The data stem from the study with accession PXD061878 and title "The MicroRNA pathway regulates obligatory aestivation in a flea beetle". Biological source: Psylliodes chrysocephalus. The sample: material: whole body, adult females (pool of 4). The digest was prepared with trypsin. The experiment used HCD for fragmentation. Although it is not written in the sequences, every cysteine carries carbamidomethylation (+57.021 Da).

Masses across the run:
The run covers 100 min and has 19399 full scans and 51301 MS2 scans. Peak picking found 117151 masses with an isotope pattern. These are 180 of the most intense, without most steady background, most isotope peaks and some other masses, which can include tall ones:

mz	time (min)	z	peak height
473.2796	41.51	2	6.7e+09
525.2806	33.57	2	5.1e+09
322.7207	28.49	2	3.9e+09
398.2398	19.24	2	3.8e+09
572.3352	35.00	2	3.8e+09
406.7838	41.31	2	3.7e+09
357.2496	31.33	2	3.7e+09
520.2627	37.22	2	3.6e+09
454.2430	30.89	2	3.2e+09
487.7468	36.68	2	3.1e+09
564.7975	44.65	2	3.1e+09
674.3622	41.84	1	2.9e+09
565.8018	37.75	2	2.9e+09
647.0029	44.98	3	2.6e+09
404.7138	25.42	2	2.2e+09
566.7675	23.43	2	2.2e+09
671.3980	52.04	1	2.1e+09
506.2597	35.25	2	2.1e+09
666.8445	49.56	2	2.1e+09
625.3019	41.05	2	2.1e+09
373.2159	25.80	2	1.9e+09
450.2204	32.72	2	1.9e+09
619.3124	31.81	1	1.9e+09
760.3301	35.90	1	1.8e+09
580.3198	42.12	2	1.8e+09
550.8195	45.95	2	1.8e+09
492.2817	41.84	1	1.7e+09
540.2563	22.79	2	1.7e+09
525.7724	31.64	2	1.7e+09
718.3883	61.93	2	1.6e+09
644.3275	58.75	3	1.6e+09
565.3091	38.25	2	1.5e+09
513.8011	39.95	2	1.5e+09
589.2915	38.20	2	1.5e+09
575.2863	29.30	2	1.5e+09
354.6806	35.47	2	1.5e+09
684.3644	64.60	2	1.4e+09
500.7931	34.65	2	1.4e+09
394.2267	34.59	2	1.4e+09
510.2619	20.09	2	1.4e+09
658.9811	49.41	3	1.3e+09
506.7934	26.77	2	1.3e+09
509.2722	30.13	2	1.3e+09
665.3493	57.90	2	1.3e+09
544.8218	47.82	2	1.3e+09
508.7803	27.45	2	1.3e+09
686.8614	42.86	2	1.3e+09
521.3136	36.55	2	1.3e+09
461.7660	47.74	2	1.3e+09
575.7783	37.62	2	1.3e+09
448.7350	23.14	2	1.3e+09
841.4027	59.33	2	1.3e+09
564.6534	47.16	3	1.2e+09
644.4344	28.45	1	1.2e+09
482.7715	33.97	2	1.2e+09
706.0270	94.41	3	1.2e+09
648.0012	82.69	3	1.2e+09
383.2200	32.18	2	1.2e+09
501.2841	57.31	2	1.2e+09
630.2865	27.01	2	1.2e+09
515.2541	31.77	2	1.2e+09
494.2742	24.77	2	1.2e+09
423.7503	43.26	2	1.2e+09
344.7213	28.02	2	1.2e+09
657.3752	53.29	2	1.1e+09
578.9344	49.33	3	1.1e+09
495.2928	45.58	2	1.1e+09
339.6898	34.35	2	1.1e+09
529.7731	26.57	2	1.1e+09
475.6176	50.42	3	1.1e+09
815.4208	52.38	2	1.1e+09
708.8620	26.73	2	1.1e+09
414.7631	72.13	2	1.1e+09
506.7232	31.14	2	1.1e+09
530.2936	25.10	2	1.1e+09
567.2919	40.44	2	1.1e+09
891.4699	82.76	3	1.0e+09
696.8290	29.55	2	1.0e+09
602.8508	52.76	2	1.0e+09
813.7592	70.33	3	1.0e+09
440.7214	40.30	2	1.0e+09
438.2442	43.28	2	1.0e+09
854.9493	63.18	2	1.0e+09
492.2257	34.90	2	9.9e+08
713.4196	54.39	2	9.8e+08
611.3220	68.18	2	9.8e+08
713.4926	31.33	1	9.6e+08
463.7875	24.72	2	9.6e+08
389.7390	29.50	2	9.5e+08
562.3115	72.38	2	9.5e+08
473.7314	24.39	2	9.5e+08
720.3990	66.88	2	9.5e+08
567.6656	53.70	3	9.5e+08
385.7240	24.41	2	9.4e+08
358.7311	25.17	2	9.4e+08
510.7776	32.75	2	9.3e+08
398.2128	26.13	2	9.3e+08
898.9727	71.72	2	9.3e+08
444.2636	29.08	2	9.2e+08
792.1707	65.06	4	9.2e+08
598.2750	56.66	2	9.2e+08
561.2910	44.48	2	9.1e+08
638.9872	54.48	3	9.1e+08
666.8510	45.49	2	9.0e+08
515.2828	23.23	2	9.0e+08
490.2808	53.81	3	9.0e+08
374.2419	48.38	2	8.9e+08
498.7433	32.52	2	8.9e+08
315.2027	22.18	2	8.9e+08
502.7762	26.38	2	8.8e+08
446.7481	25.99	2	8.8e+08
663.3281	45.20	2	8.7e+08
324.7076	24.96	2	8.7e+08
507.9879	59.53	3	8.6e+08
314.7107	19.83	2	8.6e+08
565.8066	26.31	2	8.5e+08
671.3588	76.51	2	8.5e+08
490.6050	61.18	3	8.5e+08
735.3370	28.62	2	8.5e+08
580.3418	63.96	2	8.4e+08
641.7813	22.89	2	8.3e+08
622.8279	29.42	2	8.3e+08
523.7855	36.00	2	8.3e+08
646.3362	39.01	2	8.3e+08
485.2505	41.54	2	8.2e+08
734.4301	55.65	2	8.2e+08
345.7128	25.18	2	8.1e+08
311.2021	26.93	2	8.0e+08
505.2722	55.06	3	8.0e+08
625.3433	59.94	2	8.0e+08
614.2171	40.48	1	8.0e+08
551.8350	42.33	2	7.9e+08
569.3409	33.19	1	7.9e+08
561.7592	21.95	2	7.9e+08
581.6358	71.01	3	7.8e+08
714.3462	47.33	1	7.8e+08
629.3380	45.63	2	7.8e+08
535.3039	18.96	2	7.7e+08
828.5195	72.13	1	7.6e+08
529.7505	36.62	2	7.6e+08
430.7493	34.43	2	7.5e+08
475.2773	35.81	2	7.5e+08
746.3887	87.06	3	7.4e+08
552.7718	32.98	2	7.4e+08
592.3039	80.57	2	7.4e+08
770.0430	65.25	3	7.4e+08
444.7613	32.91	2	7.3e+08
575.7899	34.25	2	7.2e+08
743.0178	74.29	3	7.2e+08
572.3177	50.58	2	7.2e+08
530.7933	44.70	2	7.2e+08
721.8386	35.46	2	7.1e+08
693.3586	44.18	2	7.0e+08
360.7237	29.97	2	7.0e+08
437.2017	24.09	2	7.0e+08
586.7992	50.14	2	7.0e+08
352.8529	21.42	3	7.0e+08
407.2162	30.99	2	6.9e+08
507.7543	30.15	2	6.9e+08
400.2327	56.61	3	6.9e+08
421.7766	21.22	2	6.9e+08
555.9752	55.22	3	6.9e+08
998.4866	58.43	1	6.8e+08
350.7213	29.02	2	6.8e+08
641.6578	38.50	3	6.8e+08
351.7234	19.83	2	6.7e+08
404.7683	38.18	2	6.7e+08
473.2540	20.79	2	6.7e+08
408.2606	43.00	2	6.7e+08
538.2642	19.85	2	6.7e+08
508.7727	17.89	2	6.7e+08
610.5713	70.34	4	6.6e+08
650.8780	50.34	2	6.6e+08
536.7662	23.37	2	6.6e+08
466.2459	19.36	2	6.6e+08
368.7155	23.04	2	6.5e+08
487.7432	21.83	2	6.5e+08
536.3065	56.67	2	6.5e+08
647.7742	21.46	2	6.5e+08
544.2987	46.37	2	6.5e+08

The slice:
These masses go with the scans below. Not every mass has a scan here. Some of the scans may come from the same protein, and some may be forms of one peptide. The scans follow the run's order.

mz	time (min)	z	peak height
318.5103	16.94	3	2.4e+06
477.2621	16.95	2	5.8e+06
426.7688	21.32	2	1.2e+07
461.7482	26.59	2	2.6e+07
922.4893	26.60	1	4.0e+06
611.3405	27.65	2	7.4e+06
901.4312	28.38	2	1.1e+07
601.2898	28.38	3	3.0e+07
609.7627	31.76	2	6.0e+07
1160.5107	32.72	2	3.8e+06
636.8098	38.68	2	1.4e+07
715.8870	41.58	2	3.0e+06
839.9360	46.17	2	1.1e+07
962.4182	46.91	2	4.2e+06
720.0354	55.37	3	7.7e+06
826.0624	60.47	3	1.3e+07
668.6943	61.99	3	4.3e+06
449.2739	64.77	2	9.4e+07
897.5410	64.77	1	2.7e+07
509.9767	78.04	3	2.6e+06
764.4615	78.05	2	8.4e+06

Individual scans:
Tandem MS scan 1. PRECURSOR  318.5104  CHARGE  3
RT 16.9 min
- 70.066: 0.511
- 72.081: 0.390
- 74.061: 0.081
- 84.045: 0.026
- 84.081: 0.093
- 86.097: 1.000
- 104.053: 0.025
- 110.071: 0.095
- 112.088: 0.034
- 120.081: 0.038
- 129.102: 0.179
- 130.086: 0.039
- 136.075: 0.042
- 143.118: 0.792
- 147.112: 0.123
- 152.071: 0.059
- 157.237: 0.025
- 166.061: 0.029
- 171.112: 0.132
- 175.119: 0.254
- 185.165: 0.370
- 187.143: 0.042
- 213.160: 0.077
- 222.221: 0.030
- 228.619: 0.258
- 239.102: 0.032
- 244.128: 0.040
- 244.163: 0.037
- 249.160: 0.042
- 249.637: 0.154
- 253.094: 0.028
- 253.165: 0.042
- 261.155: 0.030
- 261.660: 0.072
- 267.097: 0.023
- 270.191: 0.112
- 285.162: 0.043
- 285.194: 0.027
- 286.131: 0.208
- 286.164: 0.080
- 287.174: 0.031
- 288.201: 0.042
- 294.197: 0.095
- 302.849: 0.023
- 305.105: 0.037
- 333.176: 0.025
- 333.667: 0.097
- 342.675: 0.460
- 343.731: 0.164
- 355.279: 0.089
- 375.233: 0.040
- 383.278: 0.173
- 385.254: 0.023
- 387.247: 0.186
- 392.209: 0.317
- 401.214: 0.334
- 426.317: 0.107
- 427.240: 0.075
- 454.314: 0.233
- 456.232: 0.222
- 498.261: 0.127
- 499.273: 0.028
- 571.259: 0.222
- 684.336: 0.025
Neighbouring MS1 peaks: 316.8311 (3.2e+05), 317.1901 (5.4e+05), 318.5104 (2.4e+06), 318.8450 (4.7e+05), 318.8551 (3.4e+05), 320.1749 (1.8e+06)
Possible peptides:
1) GLVLDHGSR, 98%
Protein: Chaperonin (PSYICH_LOCUS12621, A0A9P0D070)
Peak annotations: 86.10 = imm. L/I; 143.12 = a2; 342.68 = y6 2+; 72.08 = imm. V; 185.17 = int(LV-CO); 392.21 = y7 2+; 228.62 = y4 2+; 175.12 = y1; 571.26 = y5; 456.23 = y4; 286.13 = y5 2+; 171.11 = b2; 333.67 = y6-H2O 2+; 110.07 = imm. H; 213.16 = int(LV); 112.09 = imm. R-NH3; 253.09 = int(DH); 684.34 = y6

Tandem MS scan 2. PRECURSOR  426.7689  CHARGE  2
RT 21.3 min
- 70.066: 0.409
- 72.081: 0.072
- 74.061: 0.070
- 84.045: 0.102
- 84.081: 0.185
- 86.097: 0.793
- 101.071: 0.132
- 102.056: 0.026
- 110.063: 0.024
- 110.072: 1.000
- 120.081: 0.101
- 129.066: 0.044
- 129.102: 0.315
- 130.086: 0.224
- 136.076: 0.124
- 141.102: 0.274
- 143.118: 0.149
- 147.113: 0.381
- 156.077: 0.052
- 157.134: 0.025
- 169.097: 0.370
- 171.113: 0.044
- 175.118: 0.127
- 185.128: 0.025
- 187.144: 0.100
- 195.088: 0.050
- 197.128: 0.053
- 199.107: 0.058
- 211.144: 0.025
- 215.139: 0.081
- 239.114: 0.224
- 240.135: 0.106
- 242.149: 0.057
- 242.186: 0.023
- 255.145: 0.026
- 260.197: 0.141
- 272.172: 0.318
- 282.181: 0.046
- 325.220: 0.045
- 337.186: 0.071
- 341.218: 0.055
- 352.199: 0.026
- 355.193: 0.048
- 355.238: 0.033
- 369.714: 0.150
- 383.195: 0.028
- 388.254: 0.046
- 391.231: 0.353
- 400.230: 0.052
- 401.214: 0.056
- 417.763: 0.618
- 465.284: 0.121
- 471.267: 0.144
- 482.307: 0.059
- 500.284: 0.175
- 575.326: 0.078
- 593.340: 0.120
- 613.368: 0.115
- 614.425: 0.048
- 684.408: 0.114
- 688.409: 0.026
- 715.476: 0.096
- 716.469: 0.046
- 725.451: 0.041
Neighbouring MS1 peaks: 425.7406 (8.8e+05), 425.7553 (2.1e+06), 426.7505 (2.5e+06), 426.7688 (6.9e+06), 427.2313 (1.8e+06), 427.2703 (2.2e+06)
Possible peptides:
1) HTLLQIK, 99%
Protein: Chaperonin (PSYICH_LOCUS12621, A0A9P0D070)
Peak annotations: 110.07 = imm. H; 86.10 = imm. L/I; 417.76 = precursor-H2O 2+; 147.11 = y1; 129.10 = y1-H2O; 130.09 = y1-NH3; 239.11 = b2; 84.08 = imm. K-NH3; 260.20 = y2; 101.07 = imm. Q; 465.28 = b4; 593.34 = b5; 84.05 = imm. Q-NH3; 187.14 = int(TL-CO); 715.48 = y6; 215.14 = int(TL); 575.33 = b5-H2O; 74.06 = imm. T; 242.15 = int(LQ); 197.13 = int(TL-H2O); 614.43 = y5; 388.25 = y3; 352.20 = b3; 688.41 = b6-H2O; 242.19 = y2-H2O

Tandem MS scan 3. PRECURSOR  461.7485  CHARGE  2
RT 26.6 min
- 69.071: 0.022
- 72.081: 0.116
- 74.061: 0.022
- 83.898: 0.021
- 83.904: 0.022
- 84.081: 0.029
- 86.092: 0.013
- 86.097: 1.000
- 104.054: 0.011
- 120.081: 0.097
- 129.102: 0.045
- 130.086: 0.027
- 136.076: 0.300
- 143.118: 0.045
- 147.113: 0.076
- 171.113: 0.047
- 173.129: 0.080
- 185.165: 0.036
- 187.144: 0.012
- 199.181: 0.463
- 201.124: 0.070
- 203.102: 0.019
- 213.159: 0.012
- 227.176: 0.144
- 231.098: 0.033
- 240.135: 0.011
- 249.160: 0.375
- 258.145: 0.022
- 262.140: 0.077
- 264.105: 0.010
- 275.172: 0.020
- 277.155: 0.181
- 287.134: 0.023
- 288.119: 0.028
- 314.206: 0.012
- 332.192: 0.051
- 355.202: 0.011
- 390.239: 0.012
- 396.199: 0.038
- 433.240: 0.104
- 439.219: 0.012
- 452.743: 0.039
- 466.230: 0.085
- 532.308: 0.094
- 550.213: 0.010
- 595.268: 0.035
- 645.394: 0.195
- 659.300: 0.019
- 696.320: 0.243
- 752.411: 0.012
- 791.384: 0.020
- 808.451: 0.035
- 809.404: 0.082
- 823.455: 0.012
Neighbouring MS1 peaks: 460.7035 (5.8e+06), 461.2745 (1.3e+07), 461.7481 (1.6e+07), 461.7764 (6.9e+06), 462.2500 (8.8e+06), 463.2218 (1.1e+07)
Possible peptides:
1) ILTEGFDK, 99%
Protein: Chaperonin (PSYICH_LOCUS12621, A0A9P0D070)
Peak annotations: 86.10 = imm. L/I; 199.18 = a2; 696.32 = y6; 227.18 = b2; 120.08 = imm. F; 466.23 = y4; 809.40 = y7; 262.14 = y2; 147.11 = y1; 129.10 = y1-H2O; 452.74 = precursor-H2O 2+; 396.20 = y7-H2O 2+; 595.27 = y5; 231.10 = int(TE); 84.08 = imm. K-NH3; 288.12 = int(TEG); 130.09 = y1-NH3; 74.06 = imm. T; 203.10 = int(TE-CO)
Probably co-isolated: LYLVTGQK (2+, m/z 461.27): 275.17 = y2; 277.16 = b2; 332.19 = y3; 390.24 = b3; 433.24 = y4; 532.31 = y5; 645.39 = y6; 808.45 = y7

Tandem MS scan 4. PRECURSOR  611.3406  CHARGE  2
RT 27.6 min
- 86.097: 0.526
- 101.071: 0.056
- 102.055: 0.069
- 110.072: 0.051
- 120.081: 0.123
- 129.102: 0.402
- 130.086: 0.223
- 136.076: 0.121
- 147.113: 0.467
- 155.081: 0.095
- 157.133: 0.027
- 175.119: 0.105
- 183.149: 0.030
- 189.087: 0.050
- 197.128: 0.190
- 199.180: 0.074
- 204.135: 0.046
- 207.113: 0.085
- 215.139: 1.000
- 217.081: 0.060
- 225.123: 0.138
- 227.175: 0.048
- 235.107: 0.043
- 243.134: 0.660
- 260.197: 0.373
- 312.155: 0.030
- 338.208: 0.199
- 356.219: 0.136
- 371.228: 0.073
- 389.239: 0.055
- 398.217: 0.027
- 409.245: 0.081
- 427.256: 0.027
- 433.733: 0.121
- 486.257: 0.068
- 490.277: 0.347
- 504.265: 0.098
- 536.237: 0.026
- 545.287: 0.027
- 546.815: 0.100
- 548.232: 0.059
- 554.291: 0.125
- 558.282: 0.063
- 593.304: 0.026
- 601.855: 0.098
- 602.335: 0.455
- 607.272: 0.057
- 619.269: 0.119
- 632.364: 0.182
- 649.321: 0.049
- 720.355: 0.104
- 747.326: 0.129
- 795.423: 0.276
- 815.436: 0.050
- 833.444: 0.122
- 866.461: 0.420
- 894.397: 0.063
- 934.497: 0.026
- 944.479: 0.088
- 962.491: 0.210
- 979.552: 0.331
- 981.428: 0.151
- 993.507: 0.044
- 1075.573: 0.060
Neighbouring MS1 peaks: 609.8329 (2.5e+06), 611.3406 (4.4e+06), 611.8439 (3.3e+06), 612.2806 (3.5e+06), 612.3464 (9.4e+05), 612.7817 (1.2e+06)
Possible peptides:
1) ELLAYKDEIK, 99%
Protein: Chaperonin (PSYICH_LOCUS12621, A0A9P0D070)
Peak annotations: 215.14 = a2; 243.13 = b2; 86.10 = imm. L/I; 147.11 = y1; 602.34 = precursor-H2O 2+; 866.46 = y7; 129.10 = y1-H2O; 260.20 = y2; 490.28 = y8 2+; 979.55 = y8; 795.42 = y6; 130.09 = y1-NH3; 962.49 = b8; 338.21 = b3-H2O; 632.36 = y5; 225.12 = b2-H2O; 356.22 = b3; 833.44 = b7; 433.73 = y7 2+; 136.08 = imm. Y; 546.82 = y9 2+; 504.27 = y4; 944.48 = b8-H2O; 207.11 = int(AY-CO); 409.25 = b4-H2O; 199.18 = int(LL-CO); 371.23 = y3-H2O; 102.06 = a1; 486.26 = y4-H2O; 1075.57 = b9; 389.24 = y3; 815.44 = b7-H2O; 227.18 = int(LL); 235.11 = int(AY); 398.22 = y6 2+; 427.26 = b4; 536.24 = int(YKDE)

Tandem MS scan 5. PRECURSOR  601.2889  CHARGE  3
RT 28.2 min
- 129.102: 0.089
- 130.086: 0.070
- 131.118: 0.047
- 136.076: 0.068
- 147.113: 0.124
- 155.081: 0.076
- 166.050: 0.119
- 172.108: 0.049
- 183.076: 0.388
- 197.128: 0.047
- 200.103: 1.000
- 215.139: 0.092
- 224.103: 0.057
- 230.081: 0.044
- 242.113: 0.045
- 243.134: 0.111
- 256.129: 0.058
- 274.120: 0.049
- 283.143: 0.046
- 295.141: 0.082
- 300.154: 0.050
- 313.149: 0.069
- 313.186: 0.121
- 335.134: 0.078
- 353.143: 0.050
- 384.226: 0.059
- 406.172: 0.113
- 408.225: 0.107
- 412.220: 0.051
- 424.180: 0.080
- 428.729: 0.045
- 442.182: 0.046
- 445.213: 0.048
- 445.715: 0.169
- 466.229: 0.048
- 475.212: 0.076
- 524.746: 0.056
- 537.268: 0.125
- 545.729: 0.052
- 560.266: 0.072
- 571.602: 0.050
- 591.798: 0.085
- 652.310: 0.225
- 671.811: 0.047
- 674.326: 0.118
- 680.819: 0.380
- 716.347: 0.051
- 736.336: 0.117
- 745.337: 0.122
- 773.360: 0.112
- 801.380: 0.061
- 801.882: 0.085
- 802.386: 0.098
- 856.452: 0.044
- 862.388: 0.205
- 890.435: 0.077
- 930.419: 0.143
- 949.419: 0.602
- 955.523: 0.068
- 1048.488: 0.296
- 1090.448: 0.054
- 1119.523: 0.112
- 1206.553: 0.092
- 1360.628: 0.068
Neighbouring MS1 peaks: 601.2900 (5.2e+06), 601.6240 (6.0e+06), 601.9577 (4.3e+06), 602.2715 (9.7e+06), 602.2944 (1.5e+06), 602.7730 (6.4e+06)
Possible peptides:
1) AQIEGPSAVSGMHEGGFK, 99%
Protein: Cytochrome c oxidase subunit (PSYICH_LOCUS3504, A0A9P0G4X6)
Peak annotations: 200.10 = b2; 949.42 = y9; 183.08 = b2-NH3; 680.82 = y14 2+; 1048.49 = y10; 652.31 = y13 2+; 862.39 = y8; 537.27 = y5; 147.11 = y1; 745.34 = y15 2+; 313.19 = b3; 674.33 = y6; 736.34 = y15-H2O 2+; 1119.52 = y11; 243.13 = int(IE); 408.23 = y4; 802.39 = y16 2+ 13C; 1206.55 = y12; 215.14 = int(IE-CO); 129.10 = y1-H2O; 801.88 = y16 2+; 155.08 = int(GP); 475.21 = y9 2+; 560.27 = y11 2+; 130.09 = y1-NH3; 313.15 = int(GPSA); 1360.63 = y14; 256.13 = int(PSA); 224.10 = int(GPS-H2O); 524.75 = y10 2+; 300.15 = int(IEG); 172.11 = a2; 671.81 = y14-H2O 2+; 242.11 = int(GPS)

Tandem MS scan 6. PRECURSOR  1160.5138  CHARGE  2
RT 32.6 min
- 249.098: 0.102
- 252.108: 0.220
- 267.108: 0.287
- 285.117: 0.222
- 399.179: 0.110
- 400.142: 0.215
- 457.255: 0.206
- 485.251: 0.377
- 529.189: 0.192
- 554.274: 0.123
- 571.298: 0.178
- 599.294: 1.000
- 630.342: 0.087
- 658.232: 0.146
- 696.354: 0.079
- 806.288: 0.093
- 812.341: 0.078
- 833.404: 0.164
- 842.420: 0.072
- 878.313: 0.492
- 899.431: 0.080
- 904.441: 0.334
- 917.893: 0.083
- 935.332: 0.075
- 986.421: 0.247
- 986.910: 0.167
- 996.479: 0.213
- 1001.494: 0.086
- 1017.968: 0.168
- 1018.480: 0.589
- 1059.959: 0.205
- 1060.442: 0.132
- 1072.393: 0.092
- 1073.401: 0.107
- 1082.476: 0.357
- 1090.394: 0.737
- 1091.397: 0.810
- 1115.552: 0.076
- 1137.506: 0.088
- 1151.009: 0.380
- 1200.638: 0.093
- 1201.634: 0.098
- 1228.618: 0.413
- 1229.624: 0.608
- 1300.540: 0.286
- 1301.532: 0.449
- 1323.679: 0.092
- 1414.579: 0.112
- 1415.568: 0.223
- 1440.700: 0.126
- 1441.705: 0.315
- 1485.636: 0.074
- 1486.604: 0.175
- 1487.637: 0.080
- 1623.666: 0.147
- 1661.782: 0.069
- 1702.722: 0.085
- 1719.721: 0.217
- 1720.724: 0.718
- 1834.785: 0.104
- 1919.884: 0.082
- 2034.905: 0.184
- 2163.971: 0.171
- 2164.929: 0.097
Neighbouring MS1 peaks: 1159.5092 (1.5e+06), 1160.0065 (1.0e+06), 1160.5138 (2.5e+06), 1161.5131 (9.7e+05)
Possible peptides:
1) SLFHNPHANPLPDGYEEDEH selected as M+2, 85%
2) SLFHNPHAN[+0.9840]PLPDGYEEDEH selected as M+1, 15%
The 1 Da shift has two readings: isotope or deamidation.
Protein: Cytochrome c oxidase subunit (PSYICH_LOCUS3504, A0A9P0G4X6)
Peak annotations (best match): 599.29 = b5; 1091.40 = y9 13C; 1090.39 = y9; 1720.72 = y15 13C; 1229.62 = b11 13C; 1018.48 = b9; 878.31 = y7; 1301.53 = y11 13C; 1228.62 = b11; 1151.01 = precursor-NH3 2+; 485.25 = b4; 904.44 = b8; 1441.71 = b13 13C; 267.11 = y2-H2O; 1300.54 = y11; 285.12 = y2; 252.11 = int(HN); 1719.72 = y15; 400.14 = y3; 457.26 = a4; 529.19 = y4; 571.30 = a5; 833.40 = b7; 658.23 = y5; 1440.70 = b13; 1414.58 = y12; 399.18 = int(FHN); 1073.40 = y9-H2O 13C; 1072.39 = y9-H2O; 696.35 = b6; 1115.55 = b10

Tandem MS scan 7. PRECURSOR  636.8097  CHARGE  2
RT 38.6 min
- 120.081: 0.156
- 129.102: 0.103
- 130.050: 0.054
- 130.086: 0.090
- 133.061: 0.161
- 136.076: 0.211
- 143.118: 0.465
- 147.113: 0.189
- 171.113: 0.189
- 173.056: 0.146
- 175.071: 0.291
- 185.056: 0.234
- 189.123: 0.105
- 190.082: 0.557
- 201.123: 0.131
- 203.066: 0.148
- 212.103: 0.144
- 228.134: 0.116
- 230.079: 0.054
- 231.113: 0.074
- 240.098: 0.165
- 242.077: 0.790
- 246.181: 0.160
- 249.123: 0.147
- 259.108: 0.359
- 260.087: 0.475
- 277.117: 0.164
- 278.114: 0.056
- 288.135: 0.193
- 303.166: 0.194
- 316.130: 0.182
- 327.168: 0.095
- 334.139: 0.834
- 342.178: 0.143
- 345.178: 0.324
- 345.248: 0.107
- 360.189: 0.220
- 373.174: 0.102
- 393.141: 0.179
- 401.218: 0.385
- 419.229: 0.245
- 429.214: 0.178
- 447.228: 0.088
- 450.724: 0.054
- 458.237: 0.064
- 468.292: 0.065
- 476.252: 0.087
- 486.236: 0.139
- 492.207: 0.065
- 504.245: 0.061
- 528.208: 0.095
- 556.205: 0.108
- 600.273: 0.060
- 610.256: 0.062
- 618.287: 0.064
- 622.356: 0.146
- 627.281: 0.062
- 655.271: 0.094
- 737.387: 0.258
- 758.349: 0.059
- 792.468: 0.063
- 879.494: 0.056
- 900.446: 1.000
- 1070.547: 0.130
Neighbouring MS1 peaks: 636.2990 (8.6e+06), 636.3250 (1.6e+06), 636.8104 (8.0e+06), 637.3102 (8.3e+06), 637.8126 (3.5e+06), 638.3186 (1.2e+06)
Possible peptides:
1) DSGIYDNYVVK, 99%
Protein: Chaperonin (PSYICH_LOCUS12621, A0A9P0D070)
Peak annotations: 900.45 = y7; 242.08 = b3-H2O; 260.09 = b3; 345.18 = a4; 175.07 = a2; 737.39 = y6; 185.06 = b2-H2O; 360.19 = y6-H2O 2+; 136.08 = imm. Y; 303.17 = y5-NH3 2+; 147.11 = y1; 393.14 = int(YDN); 246.18 = y2; 203.07 = b2; 622.36 = y5; 1070.55 = y9; 556.21 = int(YDNY); 345.25 = y3; 129.10 = y1-H2O; 373.17 = b4; 130.09 = y1-NH3; 476.25 = int(NYVV); 492.21 = int(DNYV); 450.72 = y7 2+

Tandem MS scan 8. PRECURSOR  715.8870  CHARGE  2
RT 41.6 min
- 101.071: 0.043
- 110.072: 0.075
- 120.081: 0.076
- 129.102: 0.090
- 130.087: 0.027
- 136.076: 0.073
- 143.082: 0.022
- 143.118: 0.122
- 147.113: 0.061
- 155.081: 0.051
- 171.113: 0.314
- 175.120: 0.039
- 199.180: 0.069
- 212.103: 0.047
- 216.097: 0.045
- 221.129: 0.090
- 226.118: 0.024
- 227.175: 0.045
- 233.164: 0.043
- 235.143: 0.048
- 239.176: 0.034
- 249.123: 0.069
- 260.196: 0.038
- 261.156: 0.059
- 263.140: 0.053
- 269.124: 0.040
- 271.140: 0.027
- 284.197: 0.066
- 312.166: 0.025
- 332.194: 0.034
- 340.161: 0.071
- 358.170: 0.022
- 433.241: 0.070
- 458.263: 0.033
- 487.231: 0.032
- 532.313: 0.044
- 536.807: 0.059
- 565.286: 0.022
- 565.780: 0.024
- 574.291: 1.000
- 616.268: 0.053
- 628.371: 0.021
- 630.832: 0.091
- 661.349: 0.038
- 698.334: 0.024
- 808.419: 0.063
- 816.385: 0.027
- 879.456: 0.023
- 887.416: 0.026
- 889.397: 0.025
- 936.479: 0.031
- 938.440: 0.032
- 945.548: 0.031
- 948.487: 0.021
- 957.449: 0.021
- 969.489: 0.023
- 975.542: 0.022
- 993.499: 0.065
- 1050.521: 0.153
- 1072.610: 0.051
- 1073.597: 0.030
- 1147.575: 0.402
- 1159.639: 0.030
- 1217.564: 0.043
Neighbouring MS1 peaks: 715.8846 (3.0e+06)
Possible peptides:
1) AVIPGGGAFEVTANK, 99%
Protein: Chaperonin (PSYICH_LOCUS12621, A0A9P0D070)
Peak annotations: 574.29 = y12 2+; 1147.58 = y12; 171.11 = b2; 1050.52 = y11; 143.12 = a2; 630.83 = y13 2+; 129.10 = y1-H2O; 120.08 = imm. F; 340.16 = int(PGGGA); 433.24 = y4; 284.20 = b3; 993.50 = y10; 808.42 = y7; 147.11 = y1; 261.16 = y2; 155.08 = int(PG); 212.10 = int(PGG); 532.31 = y5; 269.12 = int(PGGG); 661.35 = y6; 332.19 = y3; 487.23 = int(PGGGAF); 936.48 = y9; 130.09 = y1-NH3; 565.78 = y12-NH3 2+; 879.46 = y8; 565.29 = y12-H2O 2+

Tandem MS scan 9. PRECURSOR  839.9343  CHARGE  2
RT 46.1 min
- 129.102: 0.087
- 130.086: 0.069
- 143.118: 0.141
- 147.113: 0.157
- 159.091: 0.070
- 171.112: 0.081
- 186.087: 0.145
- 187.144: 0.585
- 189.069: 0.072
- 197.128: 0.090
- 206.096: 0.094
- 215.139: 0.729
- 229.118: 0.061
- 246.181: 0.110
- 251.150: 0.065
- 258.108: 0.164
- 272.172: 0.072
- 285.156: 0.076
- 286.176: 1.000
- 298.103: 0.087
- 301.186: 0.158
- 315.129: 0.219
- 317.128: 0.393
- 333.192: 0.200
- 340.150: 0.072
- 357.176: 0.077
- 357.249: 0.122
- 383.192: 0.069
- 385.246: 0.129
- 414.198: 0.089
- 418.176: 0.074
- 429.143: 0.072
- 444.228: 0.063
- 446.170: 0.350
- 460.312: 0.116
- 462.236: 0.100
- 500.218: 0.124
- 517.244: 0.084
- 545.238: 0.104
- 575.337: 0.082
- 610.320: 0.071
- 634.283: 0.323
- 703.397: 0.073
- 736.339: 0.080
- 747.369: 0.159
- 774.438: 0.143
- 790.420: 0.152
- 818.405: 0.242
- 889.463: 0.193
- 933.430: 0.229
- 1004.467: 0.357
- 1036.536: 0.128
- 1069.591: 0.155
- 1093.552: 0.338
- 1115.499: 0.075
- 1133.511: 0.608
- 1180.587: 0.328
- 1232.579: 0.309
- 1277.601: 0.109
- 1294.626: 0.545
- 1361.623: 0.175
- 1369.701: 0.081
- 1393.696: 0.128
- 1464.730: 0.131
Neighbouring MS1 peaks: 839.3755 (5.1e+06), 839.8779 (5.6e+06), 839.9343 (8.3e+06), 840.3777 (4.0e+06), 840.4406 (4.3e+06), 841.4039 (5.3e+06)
Possible peptides:
1) TLAVNSGFDAQDTIVK, 99%
Protein: Chaperonin (PSYICH_LOCUS12621, A0A9P0D070)
Peak annotations: 286.18 = b3; 215.14 = b2; 187.14 = a2; 1294.63 = y12; 1093.55 = y10; 1180.59 = y11; 315.13 = int(DAQ); 889.46 = y8; 147.11 = y1; 774.44 = y7; 143.12 = int(AV-CO); 1464.73 = y14; 385.25 = b4; 1393.70 = y13; 1036.54 = y9; 357.25 = a4; 460.31 = y4; 246.18 = y2; 1277.60 = y12-NH3; 197.13 = b2-H2O; 129.10 = y1-H2O; 575.34 = y5; 171.11 = int(AV); 285.16 = int(AVN); 703.40 = y6; 130.09 = y1-NH3

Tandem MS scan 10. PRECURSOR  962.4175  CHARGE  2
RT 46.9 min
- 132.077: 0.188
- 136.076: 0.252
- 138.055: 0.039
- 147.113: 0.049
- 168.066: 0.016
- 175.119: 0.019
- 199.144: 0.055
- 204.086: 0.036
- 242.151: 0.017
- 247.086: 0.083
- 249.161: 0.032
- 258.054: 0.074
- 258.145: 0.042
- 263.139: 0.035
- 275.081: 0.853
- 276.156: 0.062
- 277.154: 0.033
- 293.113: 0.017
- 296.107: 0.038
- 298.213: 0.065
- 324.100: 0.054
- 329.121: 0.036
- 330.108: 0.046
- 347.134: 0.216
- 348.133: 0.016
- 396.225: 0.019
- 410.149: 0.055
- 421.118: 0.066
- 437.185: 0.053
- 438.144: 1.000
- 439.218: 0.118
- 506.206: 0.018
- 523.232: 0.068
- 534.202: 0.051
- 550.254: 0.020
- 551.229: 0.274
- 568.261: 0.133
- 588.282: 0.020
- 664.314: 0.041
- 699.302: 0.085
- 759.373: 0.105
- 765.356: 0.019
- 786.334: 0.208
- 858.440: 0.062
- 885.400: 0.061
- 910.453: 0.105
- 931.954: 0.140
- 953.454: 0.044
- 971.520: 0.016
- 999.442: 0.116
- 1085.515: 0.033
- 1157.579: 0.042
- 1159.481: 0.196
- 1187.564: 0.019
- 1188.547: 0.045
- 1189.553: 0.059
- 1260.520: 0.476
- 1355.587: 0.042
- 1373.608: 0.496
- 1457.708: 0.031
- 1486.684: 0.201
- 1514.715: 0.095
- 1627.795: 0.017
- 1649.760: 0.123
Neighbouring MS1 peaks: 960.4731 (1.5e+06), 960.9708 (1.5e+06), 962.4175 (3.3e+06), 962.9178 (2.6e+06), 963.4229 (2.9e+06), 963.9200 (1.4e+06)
Possible peptides:
1) NCYILTCNVSMEYEK, 99%
Protein: Chaperonin (PSYICH_LOCUS12621, A0A9P0D070)
Peak annotations: 438.14 = b3; 275.08 = b2; 1373.61 = y11; 1260.52 = y10; 551.23 = b4; 136.08 = imm. Y; 786.33 = y6; 1486.68 = y12; 1159.48 = y9; 568.26 = y4; 1649.76 = y13; 439.22 = y3; 999.44 = y8; 699.30 = y5; 247.09 = a2; 258.05 = b2-NH3; 523.23 = a4; 421.12 = b3-NH3; 276.16 = y2; 885.40 = y7; 410.15 = a3; 324.10 = int(CY); 437.19 = int(CYI); 534.20 = b4-NH3; 147.11 = y1; 1355.59 = y11-H2O; 258.15 = y2-H2O; 664.31 = b5; 296.11 = int(CY-CO); 277.15 = int(YI); 249.16 = int(YI-CO); 550.25 = y4-H2O; 765.36 = b6; 293.11 = int(EY)

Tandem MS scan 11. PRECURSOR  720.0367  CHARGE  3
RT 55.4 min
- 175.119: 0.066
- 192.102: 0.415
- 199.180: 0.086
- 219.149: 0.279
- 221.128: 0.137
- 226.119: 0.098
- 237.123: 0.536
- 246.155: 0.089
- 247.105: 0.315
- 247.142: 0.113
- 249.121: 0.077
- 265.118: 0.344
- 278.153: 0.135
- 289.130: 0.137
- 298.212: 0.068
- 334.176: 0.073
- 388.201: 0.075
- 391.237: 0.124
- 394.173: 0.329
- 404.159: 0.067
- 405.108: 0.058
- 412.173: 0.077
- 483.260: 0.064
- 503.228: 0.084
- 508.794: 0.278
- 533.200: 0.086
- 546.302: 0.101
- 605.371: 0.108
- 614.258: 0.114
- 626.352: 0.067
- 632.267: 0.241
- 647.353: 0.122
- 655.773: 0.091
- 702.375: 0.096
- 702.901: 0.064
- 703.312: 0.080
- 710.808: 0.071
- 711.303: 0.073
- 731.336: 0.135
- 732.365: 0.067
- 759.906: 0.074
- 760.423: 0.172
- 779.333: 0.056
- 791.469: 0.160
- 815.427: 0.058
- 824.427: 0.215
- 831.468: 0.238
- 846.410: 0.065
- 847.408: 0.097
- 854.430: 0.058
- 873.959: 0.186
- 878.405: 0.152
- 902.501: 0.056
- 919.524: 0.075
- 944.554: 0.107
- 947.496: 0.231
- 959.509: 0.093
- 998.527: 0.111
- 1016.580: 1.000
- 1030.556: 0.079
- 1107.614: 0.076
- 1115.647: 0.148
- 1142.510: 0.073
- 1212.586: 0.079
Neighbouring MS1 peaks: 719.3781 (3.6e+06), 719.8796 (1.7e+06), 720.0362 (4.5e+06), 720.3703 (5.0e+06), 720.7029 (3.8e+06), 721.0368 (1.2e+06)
Possible peptides:
1) YTFVEDCKVPQSVTILMK, 99%
Protein: Chaperonin (PSYICH_LOCUS12621, A0A9P0D070)
Peak annotations: 1016.58 = y9; 237.12 = a2; 265.12 = b2; 394.17 = b3-H2O; 247.11 = b2-H2O; 219.15 = int(FV-CO); 508.79 = y9 2+; 947.50 = y16 2+; 824.43 = y14 2+; 873.96 = y15 2+; 791.47 = y7; 1115.65 = y10; 221.13 = int(TF-CO); 289.13 = int(CK); 278.15 = y2; 391.24 = y3; 247.14 = int(FV); 605.37 = y5; 226.12 = int(PQ); 533.20 = int(EDCK); 503.23 = int(DCKV); 249.12 = int(TF); 388.20 = int(CKV); 919.52 = y8; 759.91 = y13 2+; 1142.51 = b9; 404.16 = int(DCK); 626.35 = int(PQSVTI); 815.43 = y14-H2O 2+; 405.11 = int(EDC); 902.50 = y8-NH3

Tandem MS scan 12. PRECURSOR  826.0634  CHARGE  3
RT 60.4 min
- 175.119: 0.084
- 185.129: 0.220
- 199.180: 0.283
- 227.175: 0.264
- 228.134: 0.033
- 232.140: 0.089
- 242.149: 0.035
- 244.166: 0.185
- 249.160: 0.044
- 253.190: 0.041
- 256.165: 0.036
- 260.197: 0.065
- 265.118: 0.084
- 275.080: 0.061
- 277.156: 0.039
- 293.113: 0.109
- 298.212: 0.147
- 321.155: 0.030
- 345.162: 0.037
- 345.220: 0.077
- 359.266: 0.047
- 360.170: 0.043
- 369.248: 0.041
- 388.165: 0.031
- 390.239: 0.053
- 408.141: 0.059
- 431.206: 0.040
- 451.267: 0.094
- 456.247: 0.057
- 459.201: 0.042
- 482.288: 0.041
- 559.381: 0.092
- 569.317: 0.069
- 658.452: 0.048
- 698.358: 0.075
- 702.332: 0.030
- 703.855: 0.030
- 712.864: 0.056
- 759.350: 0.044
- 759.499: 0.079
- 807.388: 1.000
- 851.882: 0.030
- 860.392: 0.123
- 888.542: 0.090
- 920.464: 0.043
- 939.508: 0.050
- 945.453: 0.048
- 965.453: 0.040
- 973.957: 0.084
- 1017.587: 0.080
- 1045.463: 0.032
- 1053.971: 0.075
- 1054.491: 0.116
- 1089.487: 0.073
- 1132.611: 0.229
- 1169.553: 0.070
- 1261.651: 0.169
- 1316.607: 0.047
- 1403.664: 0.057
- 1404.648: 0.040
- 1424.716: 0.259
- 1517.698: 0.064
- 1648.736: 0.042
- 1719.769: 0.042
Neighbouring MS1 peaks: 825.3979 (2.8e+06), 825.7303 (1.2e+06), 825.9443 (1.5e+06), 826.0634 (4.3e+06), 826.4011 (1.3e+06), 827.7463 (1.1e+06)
Possible peptides:
1) LALACGGIAMNSFDDLQESHLGR selected as M+1, 99%
Protein: Chaperonin (PSYICH_LOCUS12621, A0A9P0D070)
Peak annotations: 185.13 = b2; 298.21 = b3; 860.39 = y15 2+; 232.14 = y2; 175.12 = y1; 973.96 = y18 2+; 345.22 = y3; 698.36 = y6; 1053.97 = y19 2+; 1089.49 = y20 2+; 1169.55 = y10; 569.32 = y5; 1517.70 = y13; 275.08 = int(CGG); 1403.66 = y12; 939.51 = y8; 945.45 = y17 2+; 759.35 = y13 2+; 1648.74 = y14; 1719.77 = y15; 369.25 = b4; 482.29 = y4; 965.45 = y18-NH3 2+; 345.16 = int(LAC); 256.17 = int(ALA); 242.15 = int(GIA); 228.13 = int(GGI); 1045.46 = y19-NH3 2+; 388.17 = int(CGGI); 702.33 = y12 2+; 851.88 = y15-NH3 2+

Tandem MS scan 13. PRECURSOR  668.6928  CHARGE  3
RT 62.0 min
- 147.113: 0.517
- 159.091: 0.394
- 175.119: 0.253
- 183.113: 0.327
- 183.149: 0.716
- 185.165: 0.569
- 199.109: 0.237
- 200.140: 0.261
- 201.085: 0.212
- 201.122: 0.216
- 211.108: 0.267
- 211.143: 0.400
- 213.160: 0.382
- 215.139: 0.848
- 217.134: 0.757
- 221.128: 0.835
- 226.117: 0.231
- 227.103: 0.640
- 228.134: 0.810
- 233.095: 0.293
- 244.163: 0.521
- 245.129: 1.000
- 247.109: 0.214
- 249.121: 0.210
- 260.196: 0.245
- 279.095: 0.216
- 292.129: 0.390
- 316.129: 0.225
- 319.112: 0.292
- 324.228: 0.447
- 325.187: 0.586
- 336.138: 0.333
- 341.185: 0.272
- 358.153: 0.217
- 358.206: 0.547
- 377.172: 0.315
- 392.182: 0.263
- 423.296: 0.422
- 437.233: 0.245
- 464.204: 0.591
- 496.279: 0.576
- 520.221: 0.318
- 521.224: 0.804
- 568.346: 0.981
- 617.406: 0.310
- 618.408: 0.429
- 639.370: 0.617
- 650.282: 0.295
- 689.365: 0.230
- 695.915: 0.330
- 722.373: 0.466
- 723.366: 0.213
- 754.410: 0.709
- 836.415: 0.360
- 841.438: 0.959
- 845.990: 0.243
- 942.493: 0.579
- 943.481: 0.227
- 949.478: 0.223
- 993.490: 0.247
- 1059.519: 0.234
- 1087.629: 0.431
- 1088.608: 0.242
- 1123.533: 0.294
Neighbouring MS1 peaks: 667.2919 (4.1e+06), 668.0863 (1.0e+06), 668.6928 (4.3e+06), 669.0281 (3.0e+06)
Possible peptides:
1) LNPEPIGLDLTSGEPINPK, 99%
Protein: Chaperonin (PSYICH_LOCUS12621, A0A9P0D070)
Peak annotations: 568.35 = y5; 841.44 = y8; 228.13 = b2; 754.41 = y7; 325.19 = b3; 942.49 = y9; 496.28 = int(PIGLD); 358.21 = y3; 244.16 = y2; 147.11 = y1; 341.19 = y3-NH3; 211.11 = b2-NH3; 200.14 = a2

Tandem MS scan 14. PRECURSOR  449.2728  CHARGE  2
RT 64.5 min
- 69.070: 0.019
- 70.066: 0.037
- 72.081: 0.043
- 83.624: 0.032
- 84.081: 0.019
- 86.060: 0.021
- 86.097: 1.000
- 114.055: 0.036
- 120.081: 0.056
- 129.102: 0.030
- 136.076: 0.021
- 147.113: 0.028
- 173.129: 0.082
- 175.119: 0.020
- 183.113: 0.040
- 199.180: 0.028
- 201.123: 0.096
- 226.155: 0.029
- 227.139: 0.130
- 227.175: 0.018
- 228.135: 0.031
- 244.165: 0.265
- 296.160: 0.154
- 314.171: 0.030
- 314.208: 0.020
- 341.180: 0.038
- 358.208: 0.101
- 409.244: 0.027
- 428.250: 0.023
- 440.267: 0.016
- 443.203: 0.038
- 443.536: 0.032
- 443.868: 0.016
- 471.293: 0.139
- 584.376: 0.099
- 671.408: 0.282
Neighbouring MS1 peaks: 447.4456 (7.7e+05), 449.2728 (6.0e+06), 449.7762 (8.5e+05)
Possible peptides:
1) [+42.0106]-AISLLNPK, 99%
Protein: Chaperonin (PSYICH_LOCUS12621, A0A9P0D070)
Peak annotations: 86.10 = imm. L/I; 671.41 = y6; 244.17 = y2; 296.16 = b3-H2O; 471.29 = y4; 227.14 = b2; 358.21 = y3; 584.38 = y5; 201.12 = int(IS); 173.13 = int(IS-CO); 183.11 = int(IS-H2O); 341.18 = y3-NH3; 70.07 = imm. P; 114.06 = b1; 228.14 = int(LN); 129.10 = y1-H2O; 314.17 = b3; 226.16 = y2-H2O; 199.18 = int(LL-CO); 147.11 = y1; 409.24 = b4-H2O; 428.25 = int(SLLN); 86.06 = a1; 314.21 = int(ISL); 84.08 = imm. K-NH3; 227.18 = int(LL); 440.27 = precursor-H2O 2+

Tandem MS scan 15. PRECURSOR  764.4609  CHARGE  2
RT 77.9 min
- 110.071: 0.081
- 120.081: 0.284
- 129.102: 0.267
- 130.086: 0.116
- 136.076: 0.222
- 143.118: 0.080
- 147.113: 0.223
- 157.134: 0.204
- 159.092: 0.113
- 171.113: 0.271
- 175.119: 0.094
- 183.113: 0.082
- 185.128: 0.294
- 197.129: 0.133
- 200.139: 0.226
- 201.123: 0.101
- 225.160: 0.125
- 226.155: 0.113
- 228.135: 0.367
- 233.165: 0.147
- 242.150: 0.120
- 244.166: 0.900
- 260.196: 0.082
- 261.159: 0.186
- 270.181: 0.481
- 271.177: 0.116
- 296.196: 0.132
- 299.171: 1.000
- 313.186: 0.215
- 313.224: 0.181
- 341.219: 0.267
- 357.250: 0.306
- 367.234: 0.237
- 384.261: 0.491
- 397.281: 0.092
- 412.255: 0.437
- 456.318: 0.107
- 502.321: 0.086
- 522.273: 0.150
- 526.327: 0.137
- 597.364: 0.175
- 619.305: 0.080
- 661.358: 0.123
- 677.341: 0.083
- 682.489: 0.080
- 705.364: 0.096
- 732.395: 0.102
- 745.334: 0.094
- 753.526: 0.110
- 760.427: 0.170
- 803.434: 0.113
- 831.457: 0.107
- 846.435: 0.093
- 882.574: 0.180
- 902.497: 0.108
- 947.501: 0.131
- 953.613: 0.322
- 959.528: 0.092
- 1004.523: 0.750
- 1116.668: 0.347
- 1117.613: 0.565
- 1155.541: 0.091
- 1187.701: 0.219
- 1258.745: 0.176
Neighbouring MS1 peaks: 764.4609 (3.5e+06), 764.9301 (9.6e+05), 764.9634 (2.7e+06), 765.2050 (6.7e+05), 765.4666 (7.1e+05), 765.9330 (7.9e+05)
Possible peptides:
1) LGVAAYAEALLVIPK, 99%
Protein: Chaperonin (PSYICH_LOCUS12621, A0A9P0D070)
Peak annotations: 299.17 = int(GVAA); 244.17 = y2; 384.26 = a5; 270.18 = b3; 412.26 = b5; 228.14 = int(GVA); 1116.67 = y10; 953.61 = y9; 357.25 = y3; 171.11 = b2; 129.10 = y1-H2O; 341.22 = b4; 147.11 = y1; 136.08 = imm. Y; 1187.70 = y11; 313.22 = a4; 882.57 = y8; 1258.75 = y12; 242.15 = int(VAA); 130.09 = y1-NH3; 226.16 = y2-H2O; 753.53 = y7; 456.32 = y4; 846.44 = b9; 397.28 = int(ALLV); 959.53 = b10; 143.12 = a2; 682.49 = y6

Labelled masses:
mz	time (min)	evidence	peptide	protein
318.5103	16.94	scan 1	GLVLDHGSR	Chaperonin (A0A9P0D070)
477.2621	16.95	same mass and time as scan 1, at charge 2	GLVLDHGSR	Chaperonin (A0A9P0D070)
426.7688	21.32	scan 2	HTLLQIK	Chaperonin (A0A9P0D070)
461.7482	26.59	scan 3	ILTEGFDK	Chaperonin (A0A9P0D070)
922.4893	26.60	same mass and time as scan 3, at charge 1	ILTEGFDK	Chaperonin (A0A9P0D070)
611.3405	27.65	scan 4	ELLAYKDEIK	Chaperonin (A0A9P0D070)
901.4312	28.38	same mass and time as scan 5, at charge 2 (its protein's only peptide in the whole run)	AQIEGPSAVSGMHEGGFK	Cytochrome c oxidase subunit (A0A9P0G4X6) (rests on one peptide)
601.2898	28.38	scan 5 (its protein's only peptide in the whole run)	AQIEGPSAVSGMHEGGFK	Cytochrome c oxidase subunit (A0A9P0G4X6) (rests on one peptide)
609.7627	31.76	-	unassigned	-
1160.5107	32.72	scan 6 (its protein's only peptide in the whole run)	SLFHNPHANPLPDGYEEDEH selected as M+2	Cytochrome c oxidase subunit (A0A9P0G4X6) (rests on one peptide)
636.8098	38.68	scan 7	DSGIYDNYVVK	Chaperonin (A0A9P0D070)
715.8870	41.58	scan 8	AVIPGGGAFEVTANK	Chaperonin (A0A9P0D070)
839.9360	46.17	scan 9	TLAVNSGFDAQDTIVK	Chaperonin (A0A9P0D070)
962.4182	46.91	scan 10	NCYILTCNVSMEYEK	Chaperonin (A0A9P0D070)
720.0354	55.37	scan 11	YTFVEDCKVPQSVTILMK	Chaperonin (A0A9P0D070)
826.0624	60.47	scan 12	LALACGGIAMNSFDDLQESHLGR selected as M+1	Chaperonin (A0A9P0D070)
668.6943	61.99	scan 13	LNPEPIGLDLTSGEPINPK	Chaperonin (A0A9P0D070)
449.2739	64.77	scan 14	[+42.0106]-AISLLNPK	Chaperonin (A0A9P0D070)
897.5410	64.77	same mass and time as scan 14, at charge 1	[+42.0106]-AISLLNPK	Chaperonin (A0A9P0D070)
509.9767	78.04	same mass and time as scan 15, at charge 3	LGVAAYAEALLVIPK	Chaperonin (A0A9P0D070)
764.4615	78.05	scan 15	LGVAAYAEALLVIPK	Chaperonin (A0A9P0D070)

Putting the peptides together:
- Scans 1, 2, 3, 4, 7, 8, 9, 10, 11, 12, 13, 14 and 15: 13 peptides of Chaperonin (PSYICH_LOCUS12621, A0A9P0D070). These scans cover residues 2-9, 117-124, 208-216, 226-240, 323-345, 359-376, 381-387, 405-429, 434-464 and 471-500 of its 530 residues.
- Scans 5 and 6: 2 peptides of Cytochrome c oxidase subunit (PSYICH_LOCUS3504, A0A9P0G4X6). These scans cover residues 21-38 and 94-113 of its 113 residues.